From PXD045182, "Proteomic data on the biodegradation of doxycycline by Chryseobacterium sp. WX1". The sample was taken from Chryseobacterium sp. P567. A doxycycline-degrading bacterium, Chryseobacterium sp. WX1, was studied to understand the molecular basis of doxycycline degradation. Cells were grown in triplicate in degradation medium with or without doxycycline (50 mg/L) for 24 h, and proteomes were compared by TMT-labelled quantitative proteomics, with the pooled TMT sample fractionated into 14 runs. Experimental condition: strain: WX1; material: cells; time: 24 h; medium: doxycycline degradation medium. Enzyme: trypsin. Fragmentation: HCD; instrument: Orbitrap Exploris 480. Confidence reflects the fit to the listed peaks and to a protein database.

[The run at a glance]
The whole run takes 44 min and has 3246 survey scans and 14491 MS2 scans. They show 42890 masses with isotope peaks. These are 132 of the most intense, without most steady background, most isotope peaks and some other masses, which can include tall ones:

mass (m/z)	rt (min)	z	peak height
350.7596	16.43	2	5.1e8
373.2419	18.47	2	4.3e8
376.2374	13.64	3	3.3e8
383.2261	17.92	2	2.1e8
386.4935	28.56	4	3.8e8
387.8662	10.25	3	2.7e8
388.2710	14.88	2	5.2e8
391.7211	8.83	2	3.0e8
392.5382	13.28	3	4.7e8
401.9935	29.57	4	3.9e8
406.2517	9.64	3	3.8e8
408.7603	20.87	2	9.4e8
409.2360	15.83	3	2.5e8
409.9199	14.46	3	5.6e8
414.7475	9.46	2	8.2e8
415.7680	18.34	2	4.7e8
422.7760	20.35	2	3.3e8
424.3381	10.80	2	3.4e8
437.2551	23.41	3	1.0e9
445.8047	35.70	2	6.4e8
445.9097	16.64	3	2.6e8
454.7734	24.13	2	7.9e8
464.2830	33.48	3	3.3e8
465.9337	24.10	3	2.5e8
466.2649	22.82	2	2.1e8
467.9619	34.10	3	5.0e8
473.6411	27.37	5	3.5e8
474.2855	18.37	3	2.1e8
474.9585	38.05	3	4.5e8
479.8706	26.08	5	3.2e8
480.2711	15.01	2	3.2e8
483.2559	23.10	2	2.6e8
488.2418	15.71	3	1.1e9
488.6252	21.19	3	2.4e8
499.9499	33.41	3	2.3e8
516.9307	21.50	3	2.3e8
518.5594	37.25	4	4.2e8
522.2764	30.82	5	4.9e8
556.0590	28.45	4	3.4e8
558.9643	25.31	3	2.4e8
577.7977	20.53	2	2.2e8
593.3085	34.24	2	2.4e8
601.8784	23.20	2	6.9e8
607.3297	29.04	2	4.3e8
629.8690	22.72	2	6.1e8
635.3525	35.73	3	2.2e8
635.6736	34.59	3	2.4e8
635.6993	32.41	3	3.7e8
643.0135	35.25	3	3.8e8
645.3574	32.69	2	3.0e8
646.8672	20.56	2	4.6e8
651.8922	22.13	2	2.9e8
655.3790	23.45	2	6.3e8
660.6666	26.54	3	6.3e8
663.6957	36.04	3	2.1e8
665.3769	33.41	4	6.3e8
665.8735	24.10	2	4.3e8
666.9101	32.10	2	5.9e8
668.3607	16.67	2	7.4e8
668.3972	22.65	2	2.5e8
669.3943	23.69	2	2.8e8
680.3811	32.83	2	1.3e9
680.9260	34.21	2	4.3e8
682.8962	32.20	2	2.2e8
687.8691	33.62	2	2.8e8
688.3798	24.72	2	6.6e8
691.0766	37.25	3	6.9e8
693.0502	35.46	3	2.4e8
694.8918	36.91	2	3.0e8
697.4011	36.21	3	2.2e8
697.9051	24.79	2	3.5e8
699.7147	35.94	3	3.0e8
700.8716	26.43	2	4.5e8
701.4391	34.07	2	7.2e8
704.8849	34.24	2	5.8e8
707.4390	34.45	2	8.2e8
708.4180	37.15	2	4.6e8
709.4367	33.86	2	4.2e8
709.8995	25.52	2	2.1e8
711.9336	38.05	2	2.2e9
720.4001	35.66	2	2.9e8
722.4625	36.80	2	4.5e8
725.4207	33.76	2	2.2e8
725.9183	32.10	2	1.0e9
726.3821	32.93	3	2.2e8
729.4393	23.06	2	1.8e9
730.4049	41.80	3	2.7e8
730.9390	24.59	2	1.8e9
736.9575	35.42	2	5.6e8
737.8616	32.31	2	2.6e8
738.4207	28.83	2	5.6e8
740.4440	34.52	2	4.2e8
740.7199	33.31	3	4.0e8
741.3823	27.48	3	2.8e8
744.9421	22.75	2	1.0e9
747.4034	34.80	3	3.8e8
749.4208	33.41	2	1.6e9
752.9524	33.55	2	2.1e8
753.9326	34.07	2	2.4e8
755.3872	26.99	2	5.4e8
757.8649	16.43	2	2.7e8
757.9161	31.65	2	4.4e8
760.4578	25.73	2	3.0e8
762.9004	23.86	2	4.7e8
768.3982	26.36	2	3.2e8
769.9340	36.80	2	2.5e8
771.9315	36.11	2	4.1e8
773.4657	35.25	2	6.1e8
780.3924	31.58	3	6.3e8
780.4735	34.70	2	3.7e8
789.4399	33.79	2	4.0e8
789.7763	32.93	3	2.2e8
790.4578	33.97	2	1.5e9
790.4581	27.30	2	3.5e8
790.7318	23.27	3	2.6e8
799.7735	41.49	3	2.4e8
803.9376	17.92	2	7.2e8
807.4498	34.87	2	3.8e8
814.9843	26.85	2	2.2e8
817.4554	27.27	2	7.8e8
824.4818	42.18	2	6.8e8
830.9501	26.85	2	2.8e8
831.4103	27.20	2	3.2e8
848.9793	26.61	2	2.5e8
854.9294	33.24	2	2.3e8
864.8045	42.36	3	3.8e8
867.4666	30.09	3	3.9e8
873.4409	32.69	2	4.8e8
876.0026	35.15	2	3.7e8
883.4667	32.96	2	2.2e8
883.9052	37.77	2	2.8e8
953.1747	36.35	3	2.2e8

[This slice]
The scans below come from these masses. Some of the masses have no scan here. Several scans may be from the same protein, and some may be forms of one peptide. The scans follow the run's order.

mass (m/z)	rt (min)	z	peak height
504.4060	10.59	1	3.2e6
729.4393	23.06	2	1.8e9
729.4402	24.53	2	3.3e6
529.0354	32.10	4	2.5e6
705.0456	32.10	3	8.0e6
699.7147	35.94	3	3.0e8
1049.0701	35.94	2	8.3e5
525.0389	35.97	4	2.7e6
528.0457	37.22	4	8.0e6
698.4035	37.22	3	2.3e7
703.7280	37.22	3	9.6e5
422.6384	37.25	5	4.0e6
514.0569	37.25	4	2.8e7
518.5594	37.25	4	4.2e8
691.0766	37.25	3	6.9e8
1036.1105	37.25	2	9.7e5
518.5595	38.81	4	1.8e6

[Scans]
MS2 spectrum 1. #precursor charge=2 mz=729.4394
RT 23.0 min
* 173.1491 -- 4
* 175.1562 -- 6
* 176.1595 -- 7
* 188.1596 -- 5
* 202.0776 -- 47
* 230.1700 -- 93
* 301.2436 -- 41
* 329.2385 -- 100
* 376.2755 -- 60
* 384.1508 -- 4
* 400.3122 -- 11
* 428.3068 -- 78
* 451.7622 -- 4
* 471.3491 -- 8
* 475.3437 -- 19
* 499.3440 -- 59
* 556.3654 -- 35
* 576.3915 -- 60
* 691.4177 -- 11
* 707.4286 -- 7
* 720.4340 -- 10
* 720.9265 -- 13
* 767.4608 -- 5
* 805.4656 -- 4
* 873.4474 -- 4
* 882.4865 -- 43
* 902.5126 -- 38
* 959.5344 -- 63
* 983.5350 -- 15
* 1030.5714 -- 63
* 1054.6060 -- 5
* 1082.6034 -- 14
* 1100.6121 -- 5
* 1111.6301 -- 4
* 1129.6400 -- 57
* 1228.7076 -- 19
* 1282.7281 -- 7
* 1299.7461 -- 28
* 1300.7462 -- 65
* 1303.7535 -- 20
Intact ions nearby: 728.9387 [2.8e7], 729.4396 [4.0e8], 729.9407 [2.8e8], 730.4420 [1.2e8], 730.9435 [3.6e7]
Fragment ions: 376.2755 [y1 +K[TMT6plex]], 475.3437 [y2 +V], 576.3915 [y3 +T], 691.4177 [y4 +D], 805.4656 [y5 +N], 902.5126 [y6 +P], 451.7622 [y6^2], 959.5344 [y7 +G], 1030.5714 [y8 +A], 1129.6400 [y9 +V], 329.2385 [b1 +[TMT6plex]-V], 428.3068 [b2 +V], 499.3440 [b3 +A], 556.3654 [b4 +G], 767.4608 [b6 +PN], 882.4865 [b7 +D], 983.5350 [b8 +T], 1082.6034 [b9 +V], 1111.6301 [y9-18], 301.2436 [a1], 400.3122 [a2], 471.3491 [a3], 1054.6060 [a9], 720.4340 [parent-18^2], 720.9265 [parent-17^2], 384.1508 [internal GPND], 230.1700 [cleaved tag]
Matches:
#1 [TMT6plex]-VVAGPNDTVK[TMT6plex] | 0.99
From: Chaperone protein DnaK (dnaK, A0A411DJJ7, Chryseobacterium indologenes)

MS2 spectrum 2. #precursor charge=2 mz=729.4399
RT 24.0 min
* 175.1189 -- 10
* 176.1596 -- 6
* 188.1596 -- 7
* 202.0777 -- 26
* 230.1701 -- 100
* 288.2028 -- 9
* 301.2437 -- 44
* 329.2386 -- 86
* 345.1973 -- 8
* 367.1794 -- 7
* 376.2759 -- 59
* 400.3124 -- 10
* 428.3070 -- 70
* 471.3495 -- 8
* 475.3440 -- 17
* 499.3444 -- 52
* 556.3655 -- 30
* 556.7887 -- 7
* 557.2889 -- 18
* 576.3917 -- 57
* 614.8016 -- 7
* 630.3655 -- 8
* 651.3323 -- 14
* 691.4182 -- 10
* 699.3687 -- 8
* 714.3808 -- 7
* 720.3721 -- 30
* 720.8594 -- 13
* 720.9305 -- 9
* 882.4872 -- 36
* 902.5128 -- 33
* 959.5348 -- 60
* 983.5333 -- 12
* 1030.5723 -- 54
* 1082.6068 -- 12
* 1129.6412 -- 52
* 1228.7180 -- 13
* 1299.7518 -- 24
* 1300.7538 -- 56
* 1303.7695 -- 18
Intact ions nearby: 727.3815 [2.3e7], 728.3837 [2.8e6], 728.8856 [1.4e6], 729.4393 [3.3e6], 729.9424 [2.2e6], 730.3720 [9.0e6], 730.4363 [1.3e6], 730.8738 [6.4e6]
The same precursor as scan 1. Shared peaks include that scan's y1, y2, y3, y4, y6, y7, y8 and y9.
Fragment ions: 376.2759 [y1 +K[TMT6plex]], 475.3440 [y2 +V], 576.3917 [y3 +T], 691.4182 [y4 +D], 902.5128 [y6 +PN], 959.5348 [y7 +G], 1030.5723 [y8 +A], 1129.6412 [y9 +V], 329.2386 [b1 +[TMT6plex]-V], 428.3070 [b2 +V], 499.3444 [b3 +A], 556.3655 [b4 +G], 882.4872 [b7 +PND], 983.5333 [b8 +T], 1082.6068 [b9 +V], 301.2437 [a1], 400.3124 [a2], 471.3495 [a3], 720.9305 [parent-17^2], 230.1701 [cleaved tag]
Matches:
#1 [TMT6plex]-VVAGPNDTVK[TMT6plex] | 0.99
From: Chaperone protein DnaK (dnaK, A0A411DJJ7, Chryseobacterium indologenes)

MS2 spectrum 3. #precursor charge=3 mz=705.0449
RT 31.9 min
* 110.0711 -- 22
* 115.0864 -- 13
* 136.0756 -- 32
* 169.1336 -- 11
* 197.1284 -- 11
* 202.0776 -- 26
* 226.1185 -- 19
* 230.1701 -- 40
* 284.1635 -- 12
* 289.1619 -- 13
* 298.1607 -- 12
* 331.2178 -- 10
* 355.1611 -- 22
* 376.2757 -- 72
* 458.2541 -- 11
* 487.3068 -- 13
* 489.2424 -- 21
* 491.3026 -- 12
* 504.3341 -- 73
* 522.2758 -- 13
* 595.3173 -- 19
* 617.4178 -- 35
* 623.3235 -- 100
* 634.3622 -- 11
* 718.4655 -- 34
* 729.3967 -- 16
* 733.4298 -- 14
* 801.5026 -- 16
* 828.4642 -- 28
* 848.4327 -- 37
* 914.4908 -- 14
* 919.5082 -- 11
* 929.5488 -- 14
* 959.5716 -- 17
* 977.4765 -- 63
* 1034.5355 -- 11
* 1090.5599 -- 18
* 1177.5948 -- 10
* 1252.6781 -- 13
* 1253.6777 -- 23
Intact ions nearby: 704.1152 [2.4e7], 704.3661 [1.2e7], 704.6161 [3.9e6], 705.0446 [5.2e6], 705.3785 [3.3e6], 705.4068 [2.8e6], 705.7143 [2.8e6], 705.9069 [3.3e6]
Fragment ions: 376.2757 [y1 +K[TMT6plex]], 504.3341 [y2 +Q], 617.4178 [y3 +L], 718.4655 [y4 +T], 522.2758 [b2 +[TMT6plex]-EY], 623.3235 [b3 +T], 848.4327 [b5 +PQ], 977.4765 [b6 +E], 1090.5599 [b7 +I], 1177.5948 [b8 +S], 487.3068 [y2-17], 801.5026 [y5-64], 919.5082 [y6-17], 959.5716 [y7-64], 331.2178 [a1], 226.1185 [internal PQ], 355.1611 [internal PQE], 136.0756 [immonium Y], 230.1701 [cleaved tag]
Matches:
#1 [TMT6plex]-EYTPQEISAM[Oxidation]TLQK[TMT6plex] | 0.99
From: Chaperone protein DnaK (dnaK, A0A411DJJ7, Chryseobacterium indologenes)

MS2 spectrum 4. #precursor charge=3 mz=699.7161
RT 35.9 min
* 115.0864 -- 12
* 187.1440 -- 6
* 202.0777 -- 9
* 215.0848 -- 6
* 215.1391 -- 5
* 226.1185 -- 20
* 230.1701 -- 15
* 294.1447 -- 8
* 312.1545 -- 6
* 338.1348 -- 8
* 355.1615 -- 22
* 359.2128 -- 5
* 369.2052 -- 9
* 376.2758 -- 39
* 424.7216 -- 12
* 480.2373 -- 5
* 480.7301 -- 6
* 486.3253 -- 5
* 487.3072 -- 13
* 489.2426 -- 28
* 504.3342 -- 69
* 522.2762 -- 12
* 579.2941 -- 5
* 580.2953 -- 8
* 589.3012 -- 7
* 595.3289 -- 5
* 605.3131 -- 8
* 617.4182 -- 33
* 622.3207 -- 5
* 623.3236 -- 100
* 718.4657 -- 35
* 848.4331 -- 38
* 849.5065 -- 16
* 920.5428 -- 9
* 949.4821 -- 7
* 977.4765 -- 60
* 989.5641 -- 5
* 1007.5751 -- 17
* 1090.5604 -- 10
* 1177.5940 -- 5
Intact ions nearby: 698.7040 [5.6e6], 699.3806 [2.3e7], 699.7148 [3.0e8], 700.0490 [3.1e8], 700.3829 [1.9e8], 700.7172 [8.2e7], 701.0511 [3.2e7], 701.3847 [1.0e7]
Compared with scan 3, the neutral mass is about 15.99 Da lighter. Recurring here: scan 3's b5, b6, b7, b8, y1, y2, y3 and y4.
Fragment ions: 376.2758 [y1 +K[TMT6plex]], 504.3342 [y2 +Q], 617.4182 [y3 +L], 718.4657 [y4 +T], 849.5065 [y5 +M], 920.5428 [y6 +A], 1007.5751 [y7 +S], 359.2128 [b1 +[TMT6plex]-E], 522.2762 [b2 +Y], 623.3236 [b3 +T], 848.4331 [b5 +PQ], 977.4765 [b6 +E], 1090.5604 [b7 +I], 1177.5940 [b8 +S], 486.3253 [y2-18], 487.3072 [y2-17], 989.5641 [y7-18], 605.3131 [b3-18], 595.3289 [a3], 949.4821 [a6], 187.1440 [internal TL-28], 215.1391 [internal TL], 226.1185 [internal PQ], 355.1615 [internal PQE], 230.1701 [cleaved tag]
Matches:
#1 [TMT6plex]-EYTPQEISAMTLQK[TMT6plex] | 0.99
From: Chaperone protein DnaK (dnaK, A0A411DJJ7, Chryseobacterium indologenes)

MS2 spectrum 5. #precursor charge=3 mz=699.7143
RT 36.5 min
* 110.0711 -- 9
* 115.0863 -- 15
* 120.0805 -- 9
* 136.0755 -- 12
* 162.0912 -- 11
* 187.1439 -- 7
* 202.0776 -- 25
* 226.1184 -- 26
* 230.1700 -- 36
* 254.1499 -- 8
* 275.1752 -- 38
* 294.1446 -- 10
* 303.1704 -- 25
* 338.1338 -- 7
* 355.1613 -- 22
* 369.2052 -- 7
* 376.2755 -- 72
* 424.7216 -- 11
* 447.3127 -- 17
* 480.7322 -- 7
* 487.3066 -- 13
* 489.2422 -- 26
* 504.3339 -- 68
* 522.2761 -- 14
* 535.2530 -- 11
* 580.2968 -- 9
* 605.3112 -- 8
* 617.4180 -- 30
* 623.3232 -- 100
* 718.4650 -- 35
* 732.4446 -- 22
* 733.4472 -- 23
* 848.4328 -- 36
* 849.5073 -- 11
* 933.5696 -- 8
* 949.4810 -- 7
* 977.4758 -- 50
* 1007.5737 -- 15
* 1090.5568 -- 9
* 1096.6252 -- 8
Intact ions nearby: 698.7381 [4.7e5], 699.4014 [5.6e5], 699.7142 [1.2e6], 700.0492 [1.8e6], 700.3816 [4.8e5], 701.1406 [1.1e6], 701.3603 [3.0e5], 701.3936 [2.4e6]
Same precursor as scan 4. The peaks in common include scan 4's b6, b7, y1, y2, y3, y4, y5 and y7.
Fragment ions: 376.2755 [y1 +K[TMT6plex]], 504.3339 [y2 +Q], 617.4180 [y3 +L], 718.4650 [y4 +T], 849.5073 [y5 +M], 1007.5737 [y7 +SA], 522.2761 [b2 +[TMT6plex]-EY], 623.3232 [b3 +T], 848.4328 [b5 +PQ], 977.4758 [b6 +E], 1090.5568 [b7 +I], 487.3066 [y2-17], 605.3112 [b3-18], 949.4810 [a6], 226.1184 [internal PQ], 355.1613 [internal PQE], 136.0755 [immonium Y], 230.1700 [cleaved tag]
Matches:
#1 [TMT6plex]-EYTPQEISAMTLQK[TMT6plex] | 0.99
From: Chaperone protein DnaK (dnaK, A0A411DJJ7, Chryseobacterium indologenes)

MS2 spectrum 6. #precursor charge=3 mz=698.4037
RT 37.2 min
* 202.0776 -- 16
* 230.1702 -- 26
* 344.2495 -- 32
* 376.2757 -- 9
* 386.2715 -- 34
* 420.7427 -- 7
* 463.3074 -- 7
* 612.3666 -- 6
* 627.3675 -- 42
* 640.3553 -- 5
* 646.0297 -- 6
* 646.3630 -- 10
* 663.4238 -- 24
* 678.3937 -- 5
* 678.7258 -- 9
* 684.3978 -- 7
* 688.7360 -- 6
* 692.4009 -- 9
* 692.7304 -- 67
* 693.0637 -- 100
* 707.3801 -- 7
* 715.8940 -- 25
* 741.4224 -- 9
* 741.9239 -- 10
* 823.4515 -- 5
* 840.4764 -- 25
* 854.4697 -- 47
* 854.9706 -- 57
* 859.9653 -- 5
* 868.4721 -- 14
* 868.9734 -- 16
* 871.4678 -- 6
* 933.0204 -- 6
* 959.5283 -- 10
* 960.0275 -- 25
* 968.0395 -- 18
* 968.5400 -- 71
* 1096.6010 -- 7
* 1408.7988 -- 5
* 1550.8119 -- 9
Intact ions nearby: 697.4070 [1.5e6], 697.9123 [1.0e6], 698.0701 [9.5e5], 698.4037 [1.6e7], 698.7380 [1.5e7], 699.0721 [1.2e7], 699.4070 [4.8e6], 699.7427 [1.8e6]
Fragment ions: 376.2757 [y1 +K[TMT6plex]], 463.3074 [y2 +S], 663.4238 [y4 +SI], 871.4678 [y6 +AD[Cation:Na]], 627.3675 [y10^2], 741.4224 [y12^2 +LD], 854.4697 [y14^2 +PE], 386.2715 [b1 +[TMT6plex]-R], 612.3666 [b3 +PE], 840.4764 [b5 +LD], 420.7427 [b5^2], 715.8940 [b11^2], 823.4515 [b5-17], 707.3801 [b11-17^2], 692.4009 [parent-18^3], 692.7304 [parent-17^3], 230.1702 [cleaved tag], 693.0637 [parent-17^3 13C], 741.9239 [y12^2 13C], 854.9706 [y14^2 13C]
Matches:
#1 [TMT6plex]-RPELDAVLVADSISK[TMT6plex] + a sodium ion in place of a proton (+21.982 Da) (site open) | 0.90
From: Small ribosomal subunit protein uS3 (rpsC, A0A1Z3W7F5, Chryseobacterium indologenes)

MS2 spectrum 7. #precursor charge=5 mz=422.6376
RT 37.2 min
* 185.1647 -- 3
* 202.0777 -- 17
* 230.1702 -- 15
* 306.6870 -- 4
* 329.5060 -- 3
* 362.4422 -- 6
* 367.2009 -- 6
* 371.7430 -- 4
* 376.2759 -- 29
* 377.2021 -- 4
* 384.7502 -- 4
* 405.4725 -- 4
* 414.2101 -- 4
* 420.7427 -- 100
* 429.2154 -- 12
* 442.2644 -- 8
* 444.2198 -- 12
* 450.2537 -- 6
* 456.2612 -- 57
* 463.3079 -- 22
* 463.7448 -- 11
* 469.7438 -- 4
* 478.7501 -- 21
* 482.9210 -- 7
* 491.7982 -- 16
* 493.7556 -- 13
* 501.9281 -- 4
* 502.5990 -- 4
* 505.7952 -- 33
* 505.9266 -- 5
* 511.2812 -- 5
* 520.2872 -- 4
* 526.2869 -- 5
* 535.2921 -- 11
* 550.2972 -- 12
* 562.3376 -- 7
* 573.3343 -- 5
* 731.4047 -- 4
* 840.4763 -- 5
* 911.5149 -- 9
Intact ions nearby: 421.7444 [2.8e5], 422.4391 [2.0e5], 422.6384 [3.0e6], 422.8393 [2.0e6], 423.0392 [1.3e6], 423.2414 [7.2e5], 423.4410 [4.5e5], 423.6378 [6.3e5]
Against scan 6, this peptide measures about 15.96 Da heavier. Shared peaks include scan 6's b5, b5^2, y1 and y2.
Fragment ions: 376.2759 [y1 +K[TMT6plex]], 463.3079 [y2 +S], 444.2198 [y6^2], 493.7556 [y7^2 +V], 550.2972 [y8^2 +L], 306.6870 [b3^2 +[TMT6plex]-RPE], 840.4763 [b5 +LD], 420.7427 [b5^2], 911.5149 [b6 +A], 456.2612 [b6^2], 505.7952 [b7^2 +V], 562.3376 [b8^2 +L], 230.1702 [cleaved tag]
Matches:
#1 [TMT6plex]-RPELDAVLVADSISK[TMT6plex] + a calcium ion in place of two protons (+37.947 Da) (site open) | 0.90
From: Small ribosomal subunit protein uS3 (rpsC, A0A1Z3W7F5, Chryseobacterium indologenes)

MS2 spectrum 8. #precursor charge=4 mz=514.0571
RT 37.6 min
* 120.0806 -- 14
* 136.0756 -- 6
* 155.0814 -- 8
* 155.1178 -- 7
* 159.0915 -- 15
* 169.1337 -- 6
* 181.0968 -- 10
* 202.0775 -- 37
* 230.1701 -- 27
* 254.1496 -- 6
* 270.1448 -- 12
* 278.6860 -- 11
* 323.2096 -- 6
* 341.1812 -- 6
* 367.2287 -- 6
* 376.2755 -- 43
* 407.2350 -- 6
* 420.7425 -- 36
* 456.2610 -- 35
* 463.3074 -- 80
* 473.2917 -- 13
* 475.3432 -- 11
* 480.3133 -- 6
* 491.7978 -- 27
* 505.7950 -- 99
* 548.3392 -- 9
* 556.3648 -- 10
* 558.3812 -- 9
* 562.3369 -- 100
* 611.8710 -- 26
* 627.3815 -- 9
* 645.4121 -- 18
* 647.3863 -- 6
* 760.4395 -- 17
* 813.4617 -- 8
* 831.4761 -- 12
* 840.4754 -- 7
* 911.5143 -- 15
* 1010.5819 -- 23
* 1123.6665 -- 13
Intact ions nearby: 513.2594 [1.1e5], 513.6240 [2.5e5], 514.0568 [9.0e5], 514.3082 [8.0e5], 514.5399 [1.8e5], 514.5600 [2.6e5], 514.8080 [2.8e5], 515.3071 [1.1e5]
Compared with scan 6, the neutral mass is about 39.99 Da lighter. Shared peaks include that scan's b5, b5^2, y1 and y2. Shifted by that mass: that scan's y6 to 831.4761.
Fragment ions: 376.2755 [y1 +K[TMT6plex]], 463.3074 [y2 +S], 645.4121 [y4 +S[Dehydrated]I], 323.2096 [y4^2], 760.4395 [y5 +D], 831.4761 [y6 +A], 840.4754 [b5], 420.7425 [b5^2], 911.5143 [b6 +A], 456.2610 [b6^2], 1010.5819 [b7 +V], 505.7950 [b7^2], 1123.6665 [b8 +L], 562.3369 [b8^2], 611.8710 [b9^2 +V], 647.3863 [b10^2 +A], 558.3812 [y3-18], 813.4617 [y6-18], 407.2350 [y6-18^2], 270.1448 [internal S[Dehydrated]IS], 230.1701 [cleaved tag]
Matches:
#1 [TMT6plex]-RPELDAVLVADS[Dehydrated]ISK[TMT6plex] | 0.75
From: Small ribosomal subunit protein uS3 (rpsC, A0A1Z3W7F5, Chryseobacterium indologenes), if the peptide is right

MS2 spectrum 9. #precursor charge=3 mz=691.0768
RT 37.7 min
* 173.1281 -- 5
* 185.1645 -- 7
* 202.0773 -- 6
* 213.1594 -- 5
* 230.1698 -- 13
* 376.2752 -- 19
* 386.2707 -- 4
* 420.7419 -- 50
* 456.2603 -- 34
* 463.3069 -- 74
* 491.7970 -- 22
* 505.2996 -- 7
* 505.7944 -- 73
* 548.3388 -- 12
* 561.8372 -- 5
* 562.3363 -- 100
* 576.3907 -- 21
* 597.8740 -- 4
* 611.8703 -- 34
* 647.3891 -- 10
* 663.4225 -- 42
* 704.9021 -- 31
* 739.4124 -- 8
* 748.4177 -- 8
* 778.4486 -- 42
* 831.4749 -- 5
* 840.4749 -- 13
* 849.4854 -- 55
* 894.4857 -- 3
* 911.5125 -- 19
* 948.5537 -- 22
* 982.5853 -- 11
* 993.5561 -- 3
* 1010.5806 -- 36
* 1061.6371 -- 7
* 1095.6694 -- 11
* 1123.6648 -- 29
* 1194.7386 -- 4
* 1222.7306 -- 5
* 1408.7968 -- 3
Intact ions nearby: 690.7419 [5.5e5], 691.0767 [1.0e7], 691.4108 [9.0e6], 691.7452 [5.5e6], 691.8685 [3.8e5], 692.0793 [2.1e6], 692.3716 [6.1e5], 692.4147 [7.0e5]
Relative to scan 6, the neutral mass is about 21.98 Da lighter. Shared peaks include that scan's b1, b5, b5^2, y1, y2 and y4. Shifted by that mass, divided by the ion's charge: scan 6's b11^2 to 704.9021, y6 to 849.4854.
Fragment ions: 376.2752 [y1 +K[TMT6plex]], 463.3069 [y2 +S], 576.3907 [y3 +I], 663.4225 [y4 +S], 778.4486 [y5 +D], 849.4854 [y6 +A], 948.5537 [y7 +V], 1061.6371 [y8 +L], 386.2707 [b1 +[TMT6plex]-R], 840.4749 [b5], 420.7419 [b5^2], 911.5125 [b6 +A], 456.2603 [b6^2], 1010.5806 [b7 +V], 505.7944 [b7^2], 1123.6648 [b8 +L], 562.3363 [b8^2], 1222.7306 [b9 +V], 611.8703 [b9^2], 647.3891 [b10^2 +A], 1408.7968 [b11 +D], 704.9021 [b11^2], 748.4177 [b12^2 +S], 831.4749 [y6-18], 894.4857 [b6-17], 993.5561 [b7-17], 739.4124 [b12-18^2], 982.5853 [a7], 1095.6694 [a8], 1194.7386 [a9], 185.1645 [internal VL-28], 213.1594 [internal VL], 230.1698 [cleaved tag]
Matches:
#1 [TMT6plex]-RPELDAVLVADSISK[TMT6plex] | 0.99
From: Small ribosomal subunit protein uS3 (rpsC, A0A1Z3W7F5, Chryseobacterium indologenes)

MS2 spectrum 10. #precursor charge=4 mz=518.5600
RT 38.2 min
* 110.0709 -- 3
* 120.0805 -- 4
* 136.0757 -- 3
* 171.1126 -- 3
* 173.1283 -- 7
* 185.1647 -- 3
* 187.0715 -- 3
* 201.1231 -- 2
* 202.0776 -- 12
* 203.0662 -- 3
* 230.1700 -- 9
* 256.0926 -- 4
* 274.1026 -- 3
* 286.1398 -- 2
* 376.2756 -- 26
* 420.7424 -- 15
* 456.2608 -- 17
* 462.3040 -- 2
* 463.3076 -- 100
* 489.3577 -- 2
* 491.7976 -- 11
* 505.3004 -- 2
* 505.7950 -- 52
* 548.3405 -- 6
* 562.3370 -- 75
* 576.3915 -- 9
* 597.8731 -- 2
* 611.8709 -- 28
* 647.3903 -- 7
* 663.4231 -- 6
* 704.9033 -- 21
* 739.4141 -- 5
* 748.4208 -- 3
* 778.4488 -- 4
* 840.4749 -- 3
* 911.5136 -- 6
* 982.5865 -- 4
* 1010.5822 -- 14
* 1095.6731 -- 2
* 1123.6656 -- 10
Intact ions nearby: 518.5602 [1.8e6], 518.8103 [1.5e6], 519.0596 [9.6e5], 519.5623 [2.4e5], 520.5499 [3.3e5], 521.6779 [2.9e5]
The same neutral mass as scan 9, at another charge. Shared peaks include scan 9's b10^2, b11^2, b12^2, y1, y2, y3, y4 and y5.
Fragment ions: 376.2756 [y1 +K[TMT6plex]], 463.3076 [y2 +S], 576.3915 [y3 +I], 663.4231 [y4 +S], 778.4488 [y5 +D], 840.4749 [b5], 420.7424 [b5^2], 911.5136 [b6 +A], 456.2608 [b6^2], 1010.5822 [b7 +V], 505.7950 [b7^2], 1123.6656 [b8 +L], 562.3370 [b8^2], 611.8709 [b9^2 +V], 647.3903 [b10^2 +A], 704.9033 [b11^2 +D], 748.4208 [b12^2 +S], 739.4141 [b12-18^2], 982.5865 [a7], 1095.6731 [a8], 171.1126 [internal AV], 173.1283 [internal SI-28], 187.0715 [internal DA], 201.1231 [internal SI], 203.0662 [internal DS], 256.0926 [internal ADS-18], 274.1026 [internal ADS], 286.1398 [internal DAV], 230.1700 [cleaved tag]
Matches:
#1 [TMT6plex]-RPELDAVLVADSISK[TMT6plex] | 0.99
From: Small ribosomal subunit protein uS3 (rpsC, A0A1Z3W7F5, Chryseobacterium indologenes)

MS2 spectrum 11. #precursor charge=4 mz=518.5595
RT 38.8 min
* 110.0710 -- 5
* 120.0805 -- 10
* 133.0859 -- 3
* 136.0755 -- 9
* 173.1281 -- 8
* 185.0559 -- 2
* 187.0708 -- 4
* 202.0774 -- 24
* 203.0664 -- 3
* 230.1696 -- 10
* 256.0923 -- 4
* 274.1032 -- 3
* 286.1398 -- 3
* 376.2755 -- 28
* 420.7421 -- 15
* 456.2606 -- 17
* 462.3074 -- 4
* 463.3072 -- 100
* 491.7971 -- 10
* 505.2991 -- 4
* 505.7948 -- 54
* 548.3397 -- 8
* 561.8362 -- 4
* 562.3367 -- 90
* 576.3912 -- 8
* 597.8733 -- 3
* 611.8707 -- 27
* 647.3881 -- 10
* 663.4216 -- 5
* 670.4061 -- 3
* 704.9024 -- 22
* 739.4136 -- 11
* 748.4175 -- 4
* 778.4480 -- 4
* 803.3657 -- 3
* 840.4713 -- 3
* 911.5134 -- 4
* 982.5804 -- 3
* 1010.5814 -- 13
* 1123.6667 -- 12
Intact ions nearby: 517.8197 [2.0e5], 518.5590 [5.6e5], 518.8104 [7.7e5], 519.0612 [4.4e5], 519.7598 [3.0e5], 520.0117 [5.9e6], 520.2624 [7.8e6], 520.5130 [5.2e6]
The same neutral mass as scan 9, at another charge. Recurring here: scan 9's b10^2, b11^2, b12^2, y1, y2, y3, y4 and y5.
Fragment ions: 376.2755 [y1 +K[TMT6plex]], 463.3072 [y2 +S], 576.3912 [y3 +I], 663.4216 [y4 +S], 778.4480 [y5 +D], 840.4713 [b5], 420.7421 [b5^2], 911.5134 [b6 +A], 456.2606 [b6^2], 1010.5814 [b7 +V], 505.7948 [b7^2], 1123.6667 [b8 +L], 562.3367 [b8^2], 611.8707 [b9^2 +V], 647.3881 [b10^2 +A], 704.9024 [b11^2 +D], 748.4175 [b12^2 +S], 739.4136 [b12-18^2], 982.5804 [a7], 185.0559 [internal DS-18], 187.0708 [internal DA], 203.0664 [internal DS], 256.0923 [internal ADS-18], 274.1032 [internal ADS], 286.1398 [internal DAV], 230.1696 [cleaved tag]
Matches:
#1 [TMT6plex]-RPELDAVLVADSISK[TMT6plex] | 0.99
From: Small ribosomal subunit protein uS3 (rpsC, A0A1Z3W7F5, Chryseobacterium indologenes)

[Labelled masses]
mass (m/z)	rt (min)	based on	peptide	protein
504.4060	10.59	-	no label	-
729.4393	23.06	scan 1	[TMT6plex]-VVAGPNDTVK[TMT6plex]	dnaK
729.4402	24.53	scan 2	[TMT6plex]-VVAGPNDTVK[TMT6plex]	dnaK
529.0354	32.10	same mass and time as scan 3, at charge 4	[TMT6plex]-EYTPQEISAM[Oxidation]TLQK[TMT6plex]	dnaK
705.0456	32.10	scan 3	[TMT6plex]-EYTPQEISAM[Oxidation]TLQK[TMT6plex]	dnaK
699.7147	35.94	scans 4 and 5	[TMT6plex]-EYTPQEISAMTLQK[TMT6plex]	dnaK
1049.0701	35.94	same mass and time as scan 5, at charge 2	[TMT6plex]-EYTPQEISAMTLQK[TMT6plex]	dnaK
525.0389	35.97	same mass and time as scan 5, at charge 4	[TMT6plex]-EYTPQEISAMTLQK[TMT6plex]	dnaK
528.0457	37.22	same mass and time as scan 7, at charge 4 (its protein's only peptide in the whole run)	[TMT6plex]-RPELDAVLVADSISK[TMT6plex] plus a calcium ion in place of two protons (+37.947 Da), site not determined	rpsC (rests on one peptide)
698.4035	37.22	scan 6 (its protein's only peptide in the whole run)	[TMT6plex]-RPELDAVLVADSISK[TMT6plex] + a sodium ion in place of a proton (+21.982 Da) (site open)	rpsC (rests on one peptide)
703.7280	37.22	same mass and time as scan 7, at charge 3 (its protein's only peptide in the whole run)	[TMT6plex]-RPELDAVLVADSISK[TMT6plex], carrying a calcium ion in place of two protons (+37.947 Da) at an undetermined site	rpsC (rests on one peptide)
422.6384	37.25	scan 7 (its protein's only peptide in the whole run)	[TMT6plex]-RPELDAVLVADSISK[TMT6plex] with a calcium ion in place of two protons (+37.947 Da); the site is not settled	rpsC (rests on one peptide)
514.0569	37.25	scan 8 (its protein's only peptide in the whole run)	[TMT6plex]-RPELDAVLVADS[Dehydrated]ISK[TMT6plex] (uncertain)	rpsC, if the peptide is right (rests on one peptide)
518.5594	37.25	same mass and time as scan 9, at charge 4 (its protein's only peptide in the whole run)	[TMT6plex]-RPELDAVLVADSISK[TMT6plex]	rpsC (rests on one peptide)
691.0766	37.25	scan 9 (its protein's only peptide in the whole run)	[TMT6plex]-RPELDAVLVADSISK[TMT6plex]	rpsC (rests on one peptide)
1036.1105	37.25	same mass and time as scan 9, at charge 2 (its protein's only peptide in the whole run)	[TMT6plex]-RPELDAVLVADSISK[TMT6plex]	rpsC (rests on one peptide)
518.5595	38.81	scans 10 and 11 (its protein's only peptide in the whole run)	[TMT6plex]-RPELDAVLVADSISK[TMT6plex]	rpsC (rests on one peptide)

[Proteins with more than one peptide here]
- Scans 1, 2, 3, 4 and 5: 2 peptides of Chaperone protein DnaK (dnaK, A0A411DJJ7, Chryseobacterium indologenes). These scans cover residues 91-100 and 107-120 of its 632 residues.